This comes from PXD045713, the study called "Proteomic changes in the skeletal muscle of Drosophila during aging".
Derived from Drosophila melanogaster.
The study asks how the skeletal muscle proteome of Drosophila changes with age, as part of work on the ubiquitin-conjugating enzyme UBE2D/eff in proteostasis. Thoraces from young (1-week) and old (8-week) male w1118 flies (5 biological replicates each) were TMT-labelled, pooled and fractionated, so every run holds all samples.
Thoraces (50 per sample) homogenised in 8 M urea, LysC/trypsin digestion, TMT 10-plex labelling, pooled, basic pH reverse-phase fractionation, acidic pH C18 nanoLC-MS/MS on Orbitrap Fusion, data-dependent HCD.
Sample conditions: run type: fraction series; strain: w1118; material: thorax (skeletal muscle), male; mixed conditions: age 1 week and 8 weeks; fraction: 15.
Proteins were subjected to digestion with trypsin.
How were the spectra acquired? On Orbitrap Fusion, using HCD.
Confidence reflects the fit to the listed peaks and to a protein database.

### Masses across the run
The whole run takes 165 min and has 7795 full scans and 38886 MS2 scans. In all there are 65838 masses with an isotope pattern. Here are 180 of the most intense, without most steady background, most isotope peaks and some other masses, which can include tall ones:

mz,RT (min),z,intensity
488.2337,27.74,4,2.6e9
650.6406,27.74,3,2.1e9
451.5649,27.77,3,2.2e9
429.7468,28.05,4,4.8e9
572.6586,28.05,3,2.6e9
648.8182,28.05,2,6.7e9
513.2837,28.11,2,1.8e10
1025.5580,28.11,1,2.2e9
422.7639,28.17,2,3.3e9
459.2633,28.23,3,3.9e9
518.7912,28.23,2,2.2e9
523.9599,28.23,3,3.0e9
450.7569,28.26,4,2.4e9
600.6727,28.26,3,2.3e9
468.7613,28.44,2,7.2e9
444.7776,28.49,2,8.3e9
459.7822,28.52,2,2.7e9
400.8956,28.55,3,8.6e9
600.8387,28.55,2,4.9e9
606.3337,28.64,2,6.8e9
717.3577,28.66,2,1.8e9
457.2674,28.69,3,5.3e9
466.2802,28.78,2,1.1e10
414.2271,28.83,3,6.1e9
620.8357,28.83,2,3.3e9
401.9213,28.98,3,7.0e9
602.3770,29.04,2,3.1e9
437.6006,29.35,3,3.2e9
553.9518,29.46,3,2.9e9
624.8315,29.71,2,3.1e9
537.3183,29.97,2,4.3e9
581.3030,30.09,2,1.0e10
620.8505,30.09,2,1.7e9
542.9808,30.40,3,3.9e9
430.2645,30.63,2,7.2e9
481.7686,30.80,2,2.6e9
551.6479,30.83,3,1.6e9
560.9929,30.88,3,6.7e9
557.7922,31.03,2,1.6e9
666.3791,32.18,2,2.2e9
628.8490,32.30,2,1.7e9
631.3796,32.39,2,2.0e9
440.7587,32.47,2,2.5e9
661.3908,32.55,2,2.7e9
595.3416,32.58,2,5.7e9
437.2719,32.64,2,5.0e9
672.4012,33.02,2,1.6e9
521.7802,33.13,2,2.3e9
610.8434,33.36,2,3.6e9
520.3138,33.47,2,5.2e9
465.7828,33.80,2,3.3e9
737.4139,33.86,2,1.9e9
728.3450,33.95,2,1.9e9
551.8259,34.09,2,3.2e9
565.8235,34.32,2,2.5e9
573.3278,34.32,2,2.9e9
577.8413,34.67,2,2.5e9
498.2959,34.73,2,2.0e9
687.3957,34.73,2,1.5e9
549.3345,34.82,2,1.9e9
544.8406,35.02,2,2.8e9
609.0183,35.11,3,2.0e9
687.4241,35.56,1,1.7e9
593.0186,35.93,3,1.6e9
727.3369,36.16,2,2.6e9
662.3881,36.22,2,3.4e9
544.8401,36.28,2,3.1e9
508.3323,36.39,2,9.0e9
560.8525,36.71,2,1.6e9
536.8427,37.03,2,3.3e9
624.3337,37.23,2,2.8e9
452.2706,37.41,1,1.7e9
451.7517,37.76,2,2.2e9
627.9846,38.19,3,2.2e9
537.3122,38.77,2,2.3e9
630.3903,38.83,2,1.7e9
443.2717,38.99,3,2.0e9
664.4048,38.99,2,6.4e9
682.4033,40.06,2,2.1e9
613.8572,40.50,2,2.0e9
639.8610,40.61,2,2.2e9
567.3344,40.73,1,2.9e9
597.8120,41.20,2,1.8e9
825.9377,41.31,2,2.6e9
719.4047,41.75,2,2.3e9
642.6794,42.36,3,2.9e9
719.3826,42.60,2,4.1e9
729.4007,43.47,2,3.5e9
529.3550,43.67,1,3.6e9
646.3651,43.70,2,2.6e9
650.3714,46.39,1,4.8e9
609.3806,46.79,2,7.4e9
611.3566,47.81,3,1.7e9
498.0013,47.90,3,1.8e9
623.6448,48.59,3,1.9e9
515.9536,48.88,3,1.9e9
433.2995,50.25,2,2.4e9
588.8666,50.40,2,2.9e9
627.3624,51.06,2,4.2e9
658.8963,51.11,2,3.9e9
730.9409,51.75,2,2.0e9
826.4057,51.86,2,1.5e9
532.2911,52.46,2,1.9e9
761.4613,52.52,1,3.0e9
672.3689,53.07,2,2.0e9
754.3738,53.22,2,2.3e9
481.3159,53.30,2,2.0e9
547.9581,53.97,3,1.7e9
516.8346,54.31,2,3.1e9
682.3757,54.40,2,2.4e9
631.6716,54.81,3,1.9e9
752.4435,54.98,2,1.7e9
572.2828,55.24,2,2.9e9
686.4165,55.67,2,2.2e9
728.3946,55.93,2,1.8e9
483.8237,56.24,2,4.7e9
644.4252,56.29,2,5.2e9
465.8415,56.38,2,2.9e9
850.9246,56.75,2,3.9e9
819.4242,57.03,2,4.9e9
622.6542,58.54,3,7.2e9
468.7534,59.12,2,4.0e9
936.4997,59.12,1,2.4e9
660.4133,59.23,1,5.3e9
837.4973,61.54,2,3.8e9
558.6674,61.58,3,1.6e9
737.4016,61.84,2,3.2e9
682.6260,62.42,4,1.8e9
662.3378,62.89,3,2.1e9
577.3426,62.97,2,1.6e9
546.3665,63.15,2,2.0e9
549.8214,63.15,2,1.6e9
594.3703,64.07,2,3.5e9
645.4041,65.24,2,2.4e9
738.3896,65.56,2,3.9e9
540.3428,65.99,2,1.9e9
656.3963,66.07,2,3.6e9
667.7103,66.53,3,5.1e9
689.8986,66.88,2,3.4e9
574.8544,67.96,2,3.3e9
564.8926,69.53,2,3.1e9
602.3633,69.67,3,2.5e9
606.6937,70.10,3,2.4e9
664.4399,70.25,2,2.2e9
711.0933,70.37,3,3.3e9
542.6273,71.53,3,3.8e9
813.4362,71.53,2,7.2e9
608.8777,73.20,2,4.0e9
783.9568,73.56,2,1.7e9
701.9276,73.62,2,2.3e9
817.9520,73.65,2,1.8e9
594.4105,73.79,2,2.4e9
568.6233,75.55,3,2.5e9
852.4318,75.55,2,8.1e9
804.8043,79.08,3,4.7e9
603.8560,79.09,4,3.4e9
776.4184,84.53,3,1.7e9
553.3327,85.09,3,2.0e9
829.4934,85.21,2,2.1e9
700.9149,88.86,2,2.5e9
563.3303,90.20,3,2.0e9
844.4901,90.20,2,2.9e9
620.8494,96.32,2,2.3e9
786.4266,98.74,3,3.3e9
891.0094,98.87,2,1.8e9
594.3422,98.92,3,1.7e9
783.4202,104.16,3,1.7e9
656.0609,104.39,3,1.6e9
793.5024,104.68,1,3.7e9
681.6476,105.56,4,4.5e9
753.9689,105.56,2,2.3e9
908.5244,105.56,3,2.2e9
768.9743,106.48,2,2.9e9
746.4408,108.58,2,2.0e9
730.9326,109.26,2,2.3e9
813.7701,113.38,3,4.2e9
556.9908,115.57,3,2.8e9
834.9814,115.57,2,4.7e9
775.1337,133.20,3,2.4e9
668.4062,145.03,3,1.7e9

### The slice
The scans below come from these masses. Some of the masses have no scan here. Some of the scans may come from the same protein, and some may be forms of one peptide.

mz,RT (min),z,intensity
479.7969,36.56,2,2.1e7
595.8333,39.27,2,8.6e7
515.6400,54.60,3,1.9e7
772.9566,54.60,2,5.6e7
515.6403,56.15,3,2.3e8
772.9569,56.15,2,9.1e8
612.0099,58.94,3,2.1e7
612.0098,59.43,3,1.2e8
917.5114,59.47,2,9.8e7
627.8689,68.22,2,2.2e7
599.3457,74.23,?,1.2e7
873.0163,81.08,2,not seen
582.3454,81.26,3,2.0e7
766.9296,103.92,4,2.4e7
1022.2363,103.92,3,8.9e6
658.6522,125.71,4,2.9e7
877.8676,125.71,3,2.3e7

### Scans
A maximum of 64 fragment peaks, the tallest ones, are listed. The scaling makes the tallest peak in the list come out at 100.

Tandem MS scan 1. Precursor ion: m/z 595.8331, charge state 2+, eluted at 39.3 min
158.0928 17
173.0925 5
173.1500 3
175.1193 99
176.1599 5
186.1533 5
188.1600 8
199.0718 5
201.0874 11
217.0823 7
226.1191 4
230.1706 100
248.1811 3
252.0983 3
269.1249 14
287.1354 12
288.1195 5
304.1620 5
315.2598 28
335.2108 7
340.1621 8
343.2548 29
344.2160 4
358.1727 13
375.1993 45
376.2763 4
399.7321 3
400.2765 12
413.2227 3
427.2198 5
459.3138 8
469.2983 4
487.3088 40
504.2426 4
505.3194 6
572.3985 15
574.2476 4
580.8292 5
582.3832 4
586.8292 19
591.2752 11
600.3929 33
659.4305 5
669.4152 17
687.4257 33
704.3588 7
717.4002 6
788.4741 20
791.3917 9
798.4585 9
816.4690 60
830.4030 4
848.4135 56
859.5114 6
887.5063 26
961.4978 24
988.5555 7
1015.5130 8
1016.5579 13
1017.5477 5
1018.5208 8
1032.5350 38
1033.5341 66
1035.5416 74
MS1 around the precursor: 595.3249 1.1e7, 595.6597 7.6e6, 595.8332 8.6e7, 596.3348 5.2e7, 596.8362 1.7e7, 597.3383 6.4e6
Likeliest peptide: [TMT6plex]-LGSISEAER, 0.99
From: Myomesin and myosin binding protein (MnM, Q9VZT8)
Ions assigned:
y1-NH3: 158.0928
int. EA-CO: 173.0925
y1: 175.1193
int. SE-H2O: 199.0718
int. EA: 201.0874
int. SE: 217.0823
whole tag: 230.1706
y2-NH3: 287.1354
int. SEA: 288.1195
y2: 304.1620
a1: 315.2598
b1: 343.2548
y3-NH3: 358.1727
y3: 375.1993
b2: 400.2765
a3: 459.3138
b3-H2O: 469.2983
b3: 487.3088
y4: 504.2426
a4: 572.3985
y5-NH3: 574.2476
b4-H2O: 582.3832
prec-H2O++: 586.8292
y5: 591.2752
b4: 600.3929
a5: 659.4305
b5-H2O: 669.4152
b5: 687.4257
y6: 704.3588
a6: 788.4741
y7: 791.3917
b6-H2O: 798.4585
b6: 816.4690
y8-H2O: 830.4030
y8: 848.4135
a7: 859.5114
b7: 887.5063
a8: 988.5555
b8: 1016.5579

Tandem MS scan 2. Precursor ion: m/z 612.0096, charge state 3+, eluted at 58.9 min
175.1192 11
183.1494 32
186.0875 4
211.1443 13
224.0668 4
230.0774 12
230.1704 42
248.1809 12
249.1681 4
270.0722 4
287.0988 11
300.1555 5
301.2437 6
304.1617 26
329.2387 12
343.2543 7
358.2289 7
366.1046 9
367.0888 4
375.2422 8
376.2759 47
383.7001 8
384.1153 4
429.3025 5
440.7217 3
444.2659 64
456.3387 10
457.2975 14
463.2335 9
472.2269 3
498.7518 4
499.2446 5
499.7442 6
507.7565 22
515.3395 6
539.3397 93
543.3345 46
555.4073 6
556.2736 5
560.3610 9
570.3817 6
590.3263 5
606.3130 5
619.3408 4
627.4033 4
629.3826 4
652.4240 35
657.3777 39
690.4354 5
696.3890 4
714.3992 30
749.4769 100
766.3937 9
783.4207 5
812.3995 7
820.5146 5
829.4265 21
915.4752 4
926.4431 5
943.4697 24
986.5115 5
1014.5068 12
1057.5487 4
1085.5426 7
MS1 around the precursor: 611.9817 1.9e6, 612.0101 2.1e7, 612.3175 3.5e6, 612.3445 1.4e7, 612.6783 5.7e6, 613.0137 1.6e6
Likeliest peptide: [TMT6plex]-VDVNGDNAAPLYK[TMT6plex], 0.99
From: Glutathione peroxidase (CG12013, Q86NS7)
Ions assigned:
int. PL-CO: 183.1494
int. NA: 186.0875
int. PL: 211.1443
int. DN: 230.0774
whole tag: 230.1704
int. NGD: 287.0988
a1: 301.2437
b1: 329.2387
y4++: 375.2422
y1: 376.2759
b2: 444.2659
a3: 515.3395
y2: 539.3397
b3: 543.3345
a4: 629.3826
y3: 652.4240
b4: 657.3777
b5-H2O: 696.3890
b5: 714.3992
y4: 749.4769
b6-NH3: 812.3995
y5: 820.5146
b6: 829.4265
a7: 915.4752
b7-NH3: 926.4431
b7: 943.4697
a8: 986.5115
b8: 1014.5068
a9: 1057.5487
b9: 1085.5426

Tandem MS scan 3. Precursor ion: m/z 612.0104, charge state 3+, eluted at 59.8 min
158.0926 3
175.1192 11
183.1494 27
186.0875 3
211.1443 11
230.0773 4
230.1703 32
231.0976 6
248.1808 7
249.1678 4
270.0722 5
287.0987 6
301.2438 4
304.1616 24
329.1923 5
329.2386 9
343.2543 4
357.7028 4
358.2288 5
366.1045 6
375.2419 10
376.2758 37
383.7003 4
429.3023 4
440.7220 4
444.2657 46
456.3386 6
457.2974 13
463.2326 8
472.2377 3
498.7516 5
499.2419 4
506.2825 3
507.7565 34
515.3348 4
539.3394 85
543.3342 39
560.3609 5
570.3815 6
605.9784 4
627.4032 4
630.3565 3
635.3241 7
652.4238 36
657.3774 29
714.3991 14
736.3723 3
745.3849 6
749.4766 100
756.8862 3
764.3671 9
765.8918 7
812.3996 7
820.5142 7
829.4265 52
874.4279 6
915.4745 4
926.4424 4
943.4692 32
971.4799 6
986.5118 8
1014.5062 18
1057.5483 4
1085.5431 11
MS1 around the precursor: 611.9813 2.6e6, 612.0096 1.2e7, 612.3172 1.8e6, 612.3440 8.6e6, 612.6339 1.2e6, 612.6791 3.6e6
The same precursor as scan 2. Shared peaks include that scan's b8, b9, y1, y2, y3, y4, y4++ and y5.
Likeliest peptide: [TMT6plex]-VDVNGDNAAPLYK[TMT6plex], 0.99
From: Glutathione peroxidase (CG12013, Q86NS7)
Ions assigned:
int. NA-CO: 158.0926
int. PL-CO: 183.1494
int. NA: 186.0875
int. PL: 211.1443
int. DN: 230.0773
whole tag: 230.1703
int. NGD: 287.0987
a1: 301.2438
b1: 329.2386
y4++: 375.2419
y1: 376.2758
b2: 444.2657
a3: 515.3348
y2: 539.3394
b3: 543.3342
y3: 652.4238
b4: 657.3774
b5: 714.3991
y4: 749.4766
b6-NH3: 812.3996
y5: 820.5142
b6: 829.4265
a7: 915.4745
b7-NH3: 926.4424
b7: 943.4692
a8: 986.5118
b8: 1014.5062
a9: 1057.5483
b9: 1085.5431

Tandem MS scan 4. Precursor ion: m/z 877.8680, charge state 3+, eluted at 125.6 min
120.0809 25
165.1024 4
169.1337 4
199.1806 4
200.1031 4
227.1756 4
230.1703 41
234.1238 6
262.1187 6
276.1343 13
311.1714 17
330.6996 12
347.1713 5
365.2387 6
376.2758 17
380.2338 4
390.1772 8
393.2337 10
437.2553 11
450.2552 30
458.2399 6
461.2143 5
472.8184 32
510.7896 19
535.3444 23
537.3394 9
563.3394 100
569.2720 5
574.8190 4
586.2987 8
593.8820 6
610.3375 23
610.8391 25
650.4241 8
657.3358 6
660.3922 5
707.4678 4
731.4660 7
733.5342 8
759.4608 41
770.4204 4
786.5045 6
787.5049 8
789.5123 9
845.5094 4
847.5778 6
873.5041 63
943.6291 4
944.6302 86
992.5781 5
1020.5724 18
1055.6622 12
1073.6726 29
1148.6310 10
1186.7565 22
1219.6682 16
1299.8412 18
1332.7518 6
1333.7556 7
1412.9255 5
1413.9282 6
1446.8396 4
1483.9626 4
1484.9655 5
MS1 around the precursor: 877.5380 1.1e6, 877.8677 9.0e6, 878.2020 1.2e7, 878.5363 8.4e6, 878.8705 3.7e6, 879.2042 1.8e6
Likeliest peptide: [TMT6plex]-YGLPVNFQAILIEPNK[TMT6plex]K[TMT6plex], 0.99
From: V-type proton ATPase subunit C (Vha44, Q9V7N5)
Ions assigned:
imm. F: 120.0809
int. IL-CO: 199.1806
int. QA: 200.1031
int. IL: 227.1756
whole tag: 230.1703
int. NF-CO: 234.1238
int. NF: 262.1187
int. FQ: 276.1343
int. PVN: 311.1714
int. FQA: 347.1713
a1: 365.2387
y1: 376.2758
int. NFQ: 390.1772
b1: 393.2337
b2: 450.2552
int. PVNF: 458.2399
int. NFQA: 461.2143
y4++: 472.8184
a3: 535.3444
y5++: 537.3394
b3: 563.3394
int. PVNFQ: 586.2987
y6++: 593.8820
y7++: 650.4241
int. PVNFQA: 657.3358
b4: 660.3922
a5: 731.4660
y2: 733.5342
b5: 759.4608
a6: 845.5094
y3: 847.5778
b6: 873.5041
y4: 944.6302
a7: 992.5781
b7: 1020.5724
y5-H2O: 1055.6622
y5: 1073.6726
b8: 1148.6310
y6: 1186.7565
b9: 1219.6682
y7: 1299.8412
b10: 1332.7518
b10 M+1: 1333.7556
y8: 1412.9255
y8 M+1: 1413.9282
y9: 1483.9626
y9 M+1: 1484.9655

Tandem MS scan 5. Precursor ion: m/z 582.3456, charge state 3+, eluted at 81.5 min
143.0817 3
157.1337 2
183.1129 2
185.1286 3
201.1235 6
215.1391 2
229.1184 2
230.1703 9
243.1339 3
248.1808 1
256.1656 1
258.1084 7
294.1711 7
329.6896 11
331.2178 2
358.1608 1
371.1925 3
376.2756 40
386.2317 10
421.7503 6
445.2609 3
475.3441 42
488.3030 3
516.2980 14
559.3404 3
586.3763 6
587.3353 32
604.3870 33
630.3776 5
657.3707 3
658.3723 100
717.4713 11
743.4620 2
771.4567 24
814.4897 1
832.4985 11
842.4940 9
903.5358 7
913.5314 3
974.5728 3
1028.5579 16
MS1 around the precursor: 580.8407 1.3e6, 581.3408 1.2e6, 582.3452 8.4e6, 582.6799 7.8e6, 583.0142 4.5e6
Likeliest peptide: [TMT6plex]-TNAAAIAADLEVK[TMT6plex], 0.99
From: Myomesin and myosin binding protein (MnM, Q9VZT8)
Ions assigned:
int. AA: 143.0817
int. AI-CO: 157.1337
int. AI: 185.1286
int. DL-CO: 201.1235
int. LE-CO: 215.1391
int. DL: 229.1184
whole tag: 230.1703
int. LE: 243.1339
int. AAI: 256.1656
int. AAD: 258.1084
b1: 331.2178
int. DLE: 358.1608
int. IAAD: 371.1925
y1: 376.2756
b2: 445.2609
y2: 475.3441
a3: 488.3030
b3: 516.2980
a4: 559.3404
y3-H2O: 586.3763
b4: 587.3353
y3: 604.3870
a5: 630.3776
b5: 658.3723
y4: 717.4713
a6: 743.4620
b6: 771.4567
y5-H2O: 814.4897
y5: 832.4985
b7: 842.4940
y6: 903.5358
b8: 913.5314
y7: 974.5728
b9: 1028.5579

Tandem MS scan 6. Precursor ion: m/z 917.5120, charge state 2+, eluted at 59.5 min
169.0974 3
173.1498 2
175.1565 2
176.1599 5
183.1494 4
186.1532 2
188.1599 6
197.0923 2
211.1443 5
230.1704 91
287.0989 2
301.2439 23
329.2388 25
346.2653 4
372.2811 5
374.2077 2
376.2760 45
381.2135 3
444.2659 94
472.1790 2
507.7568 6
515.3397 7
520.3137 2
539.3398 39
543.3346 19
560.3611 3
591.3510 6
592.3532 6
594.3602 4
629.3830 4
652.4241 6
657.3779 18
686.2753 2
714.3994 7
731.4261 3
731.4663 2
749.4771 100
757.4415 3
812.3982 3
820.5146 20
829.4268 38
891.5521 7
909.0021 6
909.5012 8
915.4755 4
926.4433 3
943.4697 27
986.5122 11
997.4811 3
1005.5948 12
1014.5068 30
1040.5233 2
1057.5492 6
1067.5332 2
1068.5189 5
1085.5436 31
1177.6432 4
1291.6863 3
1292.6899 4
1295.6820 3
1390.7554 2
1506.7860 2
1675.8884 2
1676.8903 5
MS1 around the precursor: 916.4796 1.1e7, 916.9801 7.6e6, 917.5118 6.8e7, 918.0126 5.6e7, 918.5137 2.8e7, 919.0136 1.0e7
The same neutral mass as scan 3, at another charge and at about the same time. Shared peaks include scan 3's b7, b8, b9, y1, y2, y3, y4 and y5.
Likeliest peptide: [TMT6plex]-VDVNGDNAAPLYK[TMT6plex], 0.99
From: Glutathione peroxidase (CG12013, Q86NS7)
Ions assigned:
int. AP: 169.0974
int. PL-CO: 183.1494
int. PL: 211.1443
whole tag: 230.1704
int. NGD: 287.0989
a1: 301.2439
b1: 329.2388
int. PLY: 374.2077
y1: 376.2760
b2: 444.2659
a3: 515.3397
y2: 539.3398
b3: 543.3346
a4: 629.3830
y3: 652.4241
b4: 657.3779
b5: 714.3994
y4-H2O: 731.4663
y4: 749.4771
b6-NH3: 812.3982
y5: 820.5146
b6: 829.4268
y6: 891.5521
prec-NH3++: 909.0021
prec-NH3++ M+1: 909.5012
a7: 915.4755
b7-NH3: 926.4433
b7: 943.4697
a8: 986.5122
b8-NH3: 997.4811
y7: 1005.5948
b8: 1014.5068
a9: 1057.5492
b9-H2O: 1067.5332
b9-NH3: 1068.5189
b9: 1085.5436
y9: 1177.6432
y10: 1291.6863
y10 M+1: 1292.6899
b11: 1295.6820
y11: 1390.7554

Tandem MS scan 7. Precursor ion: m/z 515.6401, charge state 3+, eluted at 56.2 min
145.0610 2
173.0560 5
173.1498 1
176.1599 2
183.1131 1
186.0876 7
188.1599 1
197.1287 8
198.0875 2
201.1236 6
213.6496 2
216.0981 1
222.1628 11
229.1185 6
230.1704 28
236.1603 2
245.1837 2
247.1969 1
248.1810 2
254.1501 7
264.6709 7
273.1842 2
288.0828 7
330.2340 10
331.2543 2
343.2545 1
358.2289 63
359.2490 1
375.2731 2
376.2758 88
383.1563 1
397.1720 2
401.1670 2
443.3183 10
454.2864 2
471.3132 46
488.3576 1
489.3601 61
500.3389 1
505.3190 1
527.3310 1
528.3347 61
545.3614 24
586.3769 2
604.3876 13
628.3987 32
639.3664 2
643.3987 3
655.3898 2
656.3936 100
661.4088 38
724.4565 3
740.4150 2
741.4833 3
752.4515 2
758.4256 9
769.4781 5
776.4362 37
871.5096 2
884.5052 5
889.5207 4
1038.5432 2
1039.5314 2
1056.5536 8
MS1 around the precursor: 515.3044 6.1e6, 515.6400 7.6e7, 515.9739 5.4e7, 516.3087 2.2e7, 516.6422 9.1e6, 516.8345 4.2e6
Likeliest peptide: [TMT6plex]-QIGQIDGDLK[TMT6plex], 0.99
From: V-type proton ATPase subunit C (Vha44, Q9V7N5)
Ions assigned:
int. DG-CO: 145.0610
int. DG: 173.0560
int. GQ: 186.0876
int. ID-CO: 201.1236
int. ID: 229.1185
whole tag: 230.1704
y2++: 245.1837
int. DGD: 288.0828
a1: 330.2340
b1: 358.2289
y1-NH3: 359.2490
y1: 376.2758
int. IDGD: 401.1670
a2: 443.3183
b2-NH3: 454.2864
b2: 471.3132
y2: 489.3601
a3: 500.3389
b3: 528.3347
y3-H2O: 586.3769
y3: 604.3876
a4: 628.3987
b4-NH3: 639.3664
y4-H2O: 643.3987
b4: 656.3936
y4: 661.4088
a5: 741.4833
b5-NH3: 752.4515
y5-H2O: 758.4256
b5: 769.4781
y5: 776.4362
y6-H2O: 871.5096
b6: 884.5052
y6: 889.5207
b8-H2O: 1038.5432
b8-NH3: 1039.5314
b8: 1056.5536

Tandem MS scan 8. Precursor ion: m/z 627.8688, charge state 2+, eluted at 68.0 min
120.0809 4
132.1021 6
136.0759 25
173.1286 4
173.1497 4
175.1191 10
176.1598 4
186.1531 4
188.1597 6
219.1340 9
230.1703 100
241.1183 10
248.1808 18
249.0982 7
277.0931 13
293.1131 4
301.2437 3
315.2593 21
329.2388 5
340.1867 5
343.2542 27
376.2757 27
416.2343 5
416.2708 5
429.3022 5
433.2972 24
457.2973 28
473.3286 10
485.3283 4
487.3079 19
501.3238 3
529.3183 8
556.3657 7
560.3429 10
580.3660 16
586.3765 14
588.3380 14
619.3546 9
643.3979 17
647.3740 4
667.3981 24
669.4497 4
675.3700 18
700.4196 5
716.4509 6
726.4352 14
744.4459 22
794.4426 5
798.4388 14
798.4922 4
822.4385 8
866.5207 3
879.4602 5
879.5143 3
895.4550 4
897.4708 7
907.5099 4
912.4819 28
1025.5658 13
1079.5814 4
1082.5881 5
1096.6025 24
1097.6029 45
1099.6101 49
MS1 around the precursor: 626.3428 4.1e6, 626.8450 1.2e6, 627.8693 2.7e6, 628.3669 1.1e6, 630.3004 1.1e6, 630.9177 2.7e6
Likeliest peptide: [TMT6plex]-LNMSFGK[TMT6plex], 0.99
From: Myomesin and myosin binding protein (MnM, Q9VZT8)
Ions assigned:
imm. F: 120.0809
whole tag: 230.1703
a1: 315.2593
b1: 343.2542
y1: 376.2757
y2-NH3: 416.2708
a2: 429.3022
y2: 433.2972
b2: 457.2973
a3: 560.3429
y3: 580.3660
b3: 588.3380
prec-NH3++: 619.3546
a4: 647.3740
y4: 667.3981
b4: 675.3700
a5: 794.4426
y5: 798.4388
b5: 822.4385
b6: 879.4602
y6-NH3: 895.4550
y6: 912.4819

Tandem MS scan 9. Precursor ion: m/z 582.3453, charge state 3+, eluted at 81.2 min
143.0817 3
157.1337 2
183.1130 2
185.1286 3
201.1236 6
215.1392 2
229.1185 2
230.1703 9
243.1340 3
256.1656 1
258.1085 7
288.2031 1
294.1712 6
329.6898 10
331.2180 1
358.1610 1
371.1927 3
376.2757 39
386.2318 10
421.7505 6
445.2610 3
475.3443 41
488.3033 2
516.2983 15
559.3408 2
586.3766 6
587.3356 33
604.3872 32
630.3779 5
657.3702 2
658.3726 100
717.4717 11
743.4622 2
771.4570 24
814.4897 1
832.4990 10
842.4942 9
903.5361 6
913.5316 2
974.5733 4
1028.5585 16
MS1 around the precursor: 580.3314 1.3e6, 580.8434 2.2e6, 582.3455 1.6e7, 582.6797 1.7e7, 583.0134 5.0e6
Same precursor as scan 5 and at about the same time. Recurring here: scan 5's b9, y1, y2, y3, y4, y5, y6 and y7.
Likeliest peptide: [TMT6plex]-TNAAAIAADLEVK[TMT6plex], 0.99
From: Myomesin and myosin binding protein (MnM, Q9VZT8)
Ions assigned:
int. AA: 143.0817
int. AI-CO: 157.1337
int. AI: 185.1286
int. DL-CO: 201.1236
int. LE-CO: 215.1392
int. DL: 229.1185
whole tag: 230.1703
int. LE: 243.1340
int. AAI: 256.1656
int. AAD: 258.1085
b1: 331.2180
int. DLE: 358.1610
int. IAAD: 371.1927
y1: 376.2757
b2: 445.2610
y2: 475.3443
a3: 488.3033
b3: 516.2983
a4: 559.3408
y3-H2O: 586.3766
b4: 587.3356
y3: 604.3872
a5: 630.3779
b5: 658.3726
y4: 717.4717
a6: 743.4622
b6: 771.4570
y5-H2O: 814.4897
y5: 832.4990
b7: 842.4942
y6: 903.5361
b8: 913.5316
y7: 974.5733
b9: 1028.5585

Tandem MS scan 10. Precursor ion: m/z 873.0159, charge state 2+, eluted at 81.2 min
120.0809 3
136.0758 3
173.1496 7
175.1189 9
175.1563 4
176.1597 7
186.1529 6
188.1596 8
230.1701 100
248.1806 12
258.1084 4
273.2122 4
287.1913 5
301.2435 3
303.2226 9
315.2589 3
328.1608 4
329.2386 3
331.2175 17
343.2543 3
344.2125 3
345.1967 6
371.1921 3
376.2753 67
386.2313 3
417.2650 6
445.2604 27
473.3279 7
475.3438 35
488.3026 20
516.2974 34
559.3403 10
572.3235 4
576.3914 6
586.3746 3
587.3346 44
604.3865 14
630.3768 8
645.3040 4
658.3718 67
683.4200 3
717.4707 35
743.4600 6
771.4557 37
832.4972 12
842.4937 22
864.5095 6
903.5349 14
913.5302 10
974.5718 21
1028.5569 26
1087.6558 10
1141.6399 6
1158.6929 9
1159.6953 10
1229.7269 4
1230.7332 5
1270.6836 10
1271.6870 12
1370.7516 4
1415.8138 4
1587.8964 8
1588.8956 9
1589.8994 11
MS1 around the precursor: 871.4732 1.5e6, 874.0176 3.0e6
Same neutral mass as scan 5, in a different charge state and at about the same time. The peaks in common include scan 5's b9, y1, y2, y3, y4, y5, y6 and y7.
Likeliest peptide: [TMT6plex]-TNAAAIAADLEVK[TMT6plex], 0.99
From: Myomesin and myosin binding protein (MnM, Q9VZT8)
Ions assigned:
whole tag: 230.1701
int. AAD: 258.1084
a1: 303.2226
int. NAAA: 328.1608
b1: 331.2175
int. IAAD: 371.1921
y1: 376.2753
a2: 417.2650
b2: 445.2604
y2: 475.3438
a3: 488.3026
b3: 516.2974
a4: 559.3403
y3-H2O: 586.3746
b4: 587.3346
y3: 604.3865
a5: 630.3768
b5: 658.3718
y4: 717.4707
a6: 743.4600
b6: 771.4557
y5: 832.4972
b7: 842.4937
y6: 903.5349
b8: 913.5302
y7: 974.5718
b9: 1028.5569
y8: 1087.6558
b10: 1141.6399
y9: 1158.6929
y9 M+1: 1159.6953
y10: 1229.7269
y10 M+1: 1230.7332
b11: 1270.6836
b11 M+1: 1271.6870

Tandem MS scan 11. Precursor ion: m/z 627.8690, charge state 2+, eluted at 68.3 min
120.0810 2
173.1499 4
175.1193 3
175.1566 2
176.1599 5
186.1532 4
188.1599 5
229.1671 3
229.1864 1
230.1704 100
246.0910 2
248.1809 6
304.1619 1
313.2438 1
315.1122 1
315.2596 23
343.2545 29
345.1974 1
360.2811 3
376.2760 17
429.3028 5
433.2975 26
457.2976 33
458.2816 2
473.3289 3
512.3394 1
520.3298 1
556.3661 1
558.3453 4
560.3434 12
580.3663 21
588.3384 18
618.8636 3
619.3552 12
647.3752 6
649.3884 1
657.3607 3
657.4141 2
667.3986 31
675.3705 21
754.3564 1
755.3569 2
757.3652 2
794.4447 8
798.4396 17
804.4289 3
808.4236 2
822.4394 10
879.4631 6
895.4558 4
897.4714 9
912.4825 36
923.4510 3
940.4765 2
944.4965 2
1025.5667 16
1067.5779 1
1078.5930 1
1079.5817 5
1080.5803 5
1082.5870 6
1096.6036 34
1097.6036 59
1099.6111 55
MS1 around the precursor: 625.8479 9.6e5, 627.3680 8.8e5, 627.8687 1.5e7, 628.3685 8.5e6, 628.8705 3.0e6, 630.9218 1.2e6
The same precursor as scan 8 and at about the same time. The peaks in common include scan 8's b5, b6, y1, y2, y3, y4, y5 and y6.
Likeliest peptide: [TMT6plex]-LNMSFGK[TMT6plex], 0.99
From: Myomesin and myosin binding protein (MnM, Q9VZT8)
Ions assigned:
imm. F: 120.0810
whole tag: 230.1704
int. NM: 246.0910
a1: 315.2596
b1: 343.2545
y1: 376.2760
a2: 429.3028
y2: 433.2975
b2: 457.2976
a3: 560.3434
y3: 580.3663
b3: 588.3384
prec-H2O++: 618.8636
prec-NH3++: 619.3552
a4: 647.3752
y4-H2O: 649.3884
b4-H2O: 657.3607
y4: 667.3986
b4: 675.3705
a5: 794.4447
y5: 798.4396
b5-H2O: 804.4289
b5: 822.4394
b6: 879.4631
y6-NH3: 895.4558
y6: 912.4825

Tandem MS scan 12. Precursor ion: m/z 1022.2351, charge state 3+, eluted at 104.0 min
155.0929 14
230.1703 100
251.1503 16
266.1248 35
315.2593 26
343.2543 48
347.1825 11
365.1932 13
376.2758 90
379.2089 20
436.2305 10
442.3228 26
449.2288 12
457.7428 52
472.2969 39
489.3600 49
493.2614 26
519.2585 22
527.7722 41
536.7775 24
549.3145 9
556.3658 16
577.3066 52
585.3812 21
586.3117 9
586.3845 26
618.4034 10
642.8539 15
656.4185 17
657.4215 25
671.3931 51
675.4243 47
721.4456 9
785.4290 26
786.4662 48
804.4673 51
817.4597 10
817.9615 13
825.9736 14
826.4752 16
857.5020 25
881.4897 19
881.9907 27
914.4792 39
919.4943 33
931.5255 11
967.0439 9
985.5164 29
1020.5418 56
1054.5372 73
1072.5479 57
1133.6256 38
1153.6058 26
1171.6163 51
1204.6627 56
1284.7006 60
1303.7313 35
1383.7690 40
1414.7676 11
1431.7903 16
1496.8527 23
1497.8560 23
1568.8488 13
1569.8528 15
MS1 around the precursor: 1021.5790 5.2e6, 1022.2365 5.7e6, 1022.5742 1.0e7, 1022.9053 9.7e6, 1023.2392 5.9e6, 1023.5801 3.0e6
Likeliest peptide: [TMT6plex]-IVNDNEASVLVIHQVALTDEGEIK[TMT6plex], 0.99
From: Myomesin and myosin binding protein (MnM, Q9VZT8)
Ions assigned:
whole tag: 230.1703
int. IH: 251.1503
int. HQ: 266.1248
a1: 315.2593
b1: 343.2543
int. HQV: 365.1932
y1: 376.2758
int. IHQ: 379.2089
int. HQVA: 436.2305
b2: 442.3228
y2: 489.3600
b3: 556.3658
y3: 618.4034
b4: 671.3931
y4: 675.4243
b5: 785.4290
y5: 804.4673
b13++: 817.4597
b13++ M+1: 817.9615
b14++: 881.4897
y14-H2O++: 881.9907
b6: 914.4792
y6: 919.4943
b7: 985.5164
y7: 1020.5418
b8-H2O: 1054.5372
b8: 1072.5479
y8: 1133.6256
b9-H2O: 1153.6058
b9: 1171.6163
y9: 1204.6627
b10: 1284.7006
y10: 1303.7313
b11: 1383.7690
y11-NH3: 1414.7676
y11: 1431.7903
b12: 1496.8527
b12 M+1: 1497.8560
y12: 1568.8488
y12 M+1: 1569.8528

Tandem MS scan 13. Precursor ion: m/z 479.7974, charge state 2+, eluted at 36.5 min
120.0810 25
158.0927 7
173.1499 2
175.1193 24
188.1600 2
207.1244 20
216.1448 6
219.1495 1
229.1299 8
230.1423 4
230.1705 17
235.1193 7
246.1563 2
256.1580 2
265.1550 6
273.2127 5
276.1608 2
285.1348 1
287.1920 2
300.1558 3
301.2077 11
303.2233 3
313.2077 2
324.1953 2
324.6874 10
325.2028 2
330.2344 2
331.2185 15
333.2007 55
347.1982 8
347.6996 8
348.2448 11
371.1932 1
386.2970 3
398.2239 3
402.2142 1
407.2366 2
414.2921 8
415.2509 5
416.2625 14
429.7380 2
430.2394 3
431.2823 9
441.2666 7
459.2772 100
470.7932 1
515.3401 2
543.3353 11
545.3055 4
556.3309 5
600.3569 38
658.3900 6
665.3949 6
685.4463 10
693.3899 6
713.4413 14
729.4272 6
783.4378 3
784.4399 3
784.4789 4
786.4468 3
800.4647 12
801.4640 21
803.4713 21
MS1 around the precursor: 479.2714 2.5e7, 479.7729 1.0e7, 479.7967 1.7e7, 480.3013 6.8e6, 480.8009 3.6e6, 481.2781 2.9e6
Likeliest peptide: [TMT6plex]-AIEGIAR, 0.90
From: FI19410p1 (CG3033-RA, H5V8B2)
Ions assigned:
y1-NH3: 158.0927
y1: 175.1193
y2-NH3: 229.1299
whole tag: 230.1705
y2: 246.1563
a1: 273.2127
int. IEG: 300.1558
b1: 301.2077
int. EGIA: 371.1932
a2: 386.2970
b2: 414.2921
y4: 416.2625
prec-H2O++: 470.7932
a3: 515.3401
b3: 543.3353
y5: 545.3055
b4: 600.3569
y6: 658.3900
a5: 685.4463
b5: 713.4413
b6: 784.4789

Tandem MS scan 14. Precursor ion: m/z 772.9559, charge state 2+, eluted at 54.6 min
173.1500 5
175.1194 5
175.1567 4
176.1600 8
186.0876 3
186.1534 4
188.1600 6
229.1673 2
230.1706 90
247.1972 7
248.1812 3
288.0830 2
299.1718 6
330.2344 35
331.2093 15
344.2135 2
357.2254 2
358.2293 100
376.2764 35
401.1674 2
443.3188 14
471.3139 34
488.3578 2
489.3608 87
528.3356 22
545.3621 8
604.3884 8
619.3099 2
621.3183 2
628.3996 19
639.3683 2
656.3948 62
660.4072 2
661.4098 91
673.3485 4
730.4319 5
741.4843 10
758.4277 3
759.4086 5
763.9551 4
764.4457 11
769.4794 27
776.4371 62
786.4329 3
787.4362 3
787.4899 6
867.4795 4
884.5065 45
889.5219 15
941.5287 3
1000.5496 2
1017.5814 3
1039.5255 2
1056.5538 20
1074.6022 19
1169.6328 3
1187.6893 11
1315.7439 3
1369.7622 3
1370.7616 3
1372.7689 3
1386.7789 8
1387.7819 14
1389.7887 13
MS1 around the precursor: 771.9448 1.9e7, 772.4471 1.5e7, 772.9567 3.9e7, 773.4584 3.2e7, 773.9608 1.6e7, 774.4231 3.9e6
Same neutral mass as scan 7, at another charge, but 2 min earlier. Shared peaks include that scan's b6, b8, y1, y2, y3, y4, y5 and y6.
Likeliest peptide: [TMT6plex]-QIGQIDGDLK[TMT6plex], 0.99
From: V-type proton ATPase subunit C (Vha44, Q9V7N5)
Ions assigned:
int. GQ: 186.0876
whole tag: 230.1706
int. DGD: 288.0830
int. IGQ: 299.1718
a1: 330.2344
b1: 358.2293
y1: 376.2764
int. IDGD: 401.1674
a2: 443.3188
b2: 471.3139
y2: 489.3608
b3: 528.3356
y3: 604.3884
a4: 628.3996
b4-NH3: 639.3683
b4: 656.3948
y4: 661.4098
a5: 741.4843
y5-H2O: 758.4277
y5-NH3: 759.4086
prec-H2O++: 763.9551
prec-NH3++: 764.4457
b5: 769.4794
y5: 776.4371
b6-NH3: 867.4795
b6: 884.5065
y6: 889.5219
b7: 941.5287
y7-NH3: 1000.5496
y7: 1017.5814
b8-NH3: 1039.5255
b8: 1056.5538
y8: 1074.6022
b9: 1169.6328
y9: 1187.6893

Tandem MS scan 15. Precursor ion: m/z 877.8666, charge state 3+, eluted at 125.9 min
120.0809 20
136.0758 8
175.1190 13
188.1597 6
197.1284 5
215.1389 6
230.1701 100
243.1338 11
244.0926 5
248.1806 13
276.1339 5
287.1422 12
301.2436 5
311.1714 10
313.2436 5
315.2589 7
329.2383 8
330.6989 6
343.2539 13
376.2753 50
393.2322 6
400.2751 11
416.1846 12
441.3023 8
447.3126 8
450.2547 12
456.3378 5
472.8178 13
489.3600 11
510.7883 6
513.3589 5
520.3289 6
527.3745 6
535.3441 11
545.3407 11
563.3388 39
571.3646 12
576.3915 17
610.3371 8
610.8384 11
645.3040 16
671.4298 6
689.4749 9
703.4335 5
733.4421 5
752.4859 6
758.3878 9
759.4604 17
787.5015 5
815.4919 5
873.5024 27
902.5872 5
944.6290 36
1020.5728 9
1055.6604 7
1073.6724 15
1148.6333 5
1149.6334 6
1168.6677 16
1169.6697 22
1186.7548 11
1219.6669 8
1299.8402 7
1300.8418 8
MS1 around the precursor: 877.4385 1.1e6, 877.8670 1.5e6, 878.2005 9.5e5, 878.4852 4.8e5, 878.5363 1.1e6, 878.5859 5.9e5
The same precursor as scan 4 and at about the same time. The peaks in common include scan 4's b8, b9, y1, y4, y4++, y5, y6 and y7.
Likeliest peptide: [TMT6plex]-YGLPVNFQAILIEPNK[TMT6plex]K[TMT6plex], 0.99
From: V-type proton ATPase subunit C (Vha44, Q9V7N5)
Ions assigned:
imm. F: 120.0809
imm. Y: 136.0758
whole tag: 230.1701
int. PVN: 311.1714
y1: 376.2753
b1: 393.2322
b2: 450.2547
y4++: 472.8178
a3: 535.3441
b3: 563.3388
b5: 759.4604
b6: 873.5024
y4: 944.6290
b7: 1020.5728
y5-H2O: 1055.6604
y5: 1073.6724
b8: 1148.6333
b8 M+1: 1149.6334
y6: 1186.7548
b9: 1219.6669
y7: 1299.8402
y7 M+1: 1300.8418

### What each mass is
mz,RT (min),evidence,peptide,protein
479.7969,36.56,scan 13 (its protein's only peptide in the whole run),[TMT6plex]-AIEGIAR,FI19410p1 (H5V8B2) (rests on one peptide)
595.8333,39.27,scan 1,[TMT6plex]-LGSISEAER,MnM
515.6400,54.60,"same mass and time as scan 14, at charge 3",[TMT6plex]-QIGQIDGDLK[TMT6plex],Vha44
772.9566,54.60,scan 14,[TMT6plex]-QIGQIDGDLK[TMT6plex],Vha44
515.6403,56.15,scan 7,[TMT6plex]-QIGQIDGDLK[TMT6plex],Vha44
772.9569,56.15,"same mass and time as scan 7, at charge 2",[TMT6plex]-QIGQIDGDLK[TMT6plex],Vha44
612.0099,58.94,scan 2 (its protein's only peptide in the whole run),[TMT6plex]-VDVNGDNAAPLYK[TMT6plex],Glutathione peroxidase (Q86NS7) (rests on one peptide)
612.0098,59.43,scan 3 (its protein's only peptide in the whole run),[TMT6plex]-VDVNGDNAAPLYK[TMT6plex],Glutathione peroxidase (Q86NS7) (rests on one peptide)
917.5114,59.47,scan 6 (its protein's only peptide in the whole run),[TMT6plex]-VDVNGDNAAPLYK[TMT6plex],Glutathione peroxidase (Q86NS7) (rests on one peptide)
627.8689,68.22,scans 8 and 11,[TMT6plex]-LNMSFGK[TMT6plex],MnM
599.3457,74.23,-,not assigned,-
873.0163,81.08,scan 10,[TMT6plex]-TNAAAIAADLEVK[TMT6plex],MnM
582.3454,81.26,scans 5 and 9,[TMT6plex]-TNAAAIAADLEVK[TMT6plex],MnM
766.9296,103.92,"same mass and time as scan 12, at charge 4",[TMT6plex]-IVNDNEASVLVIHQVALTDEGEIK[TMT6plex],MnM
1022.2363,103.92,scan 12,[TMT6plex]-IVNDNEASVLVIHQVALTDEGEIK[TMT6plex],MnM
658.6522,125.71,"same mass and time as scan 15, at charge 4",[TMT6plex]-YGLPVNFQAILIEPNK[TMT6plex]K[TMT6plex],Vha44
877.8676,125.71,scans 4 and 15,[TMT6plex]-YGLPVNFQAILIEPNK[TMT6plex]K[TMT6plex],Vha44

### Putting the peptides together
- Scans 1, 5, 8, 9, 10, 11 and 12: 4 peptides of Myomesin and myosin binding protein (MnM, Q9VZT8). These scans cover residues 186-209, 335-341, 845-853 and 1118-1130 of its 1443 residues.
- Scans 4, 7, 14 and 15: 2 peptides of V-type proton ATPase subunit C (Vha44, Q9V7N5). These scans cover residues 577-586 and 759-775 of its 836 residues.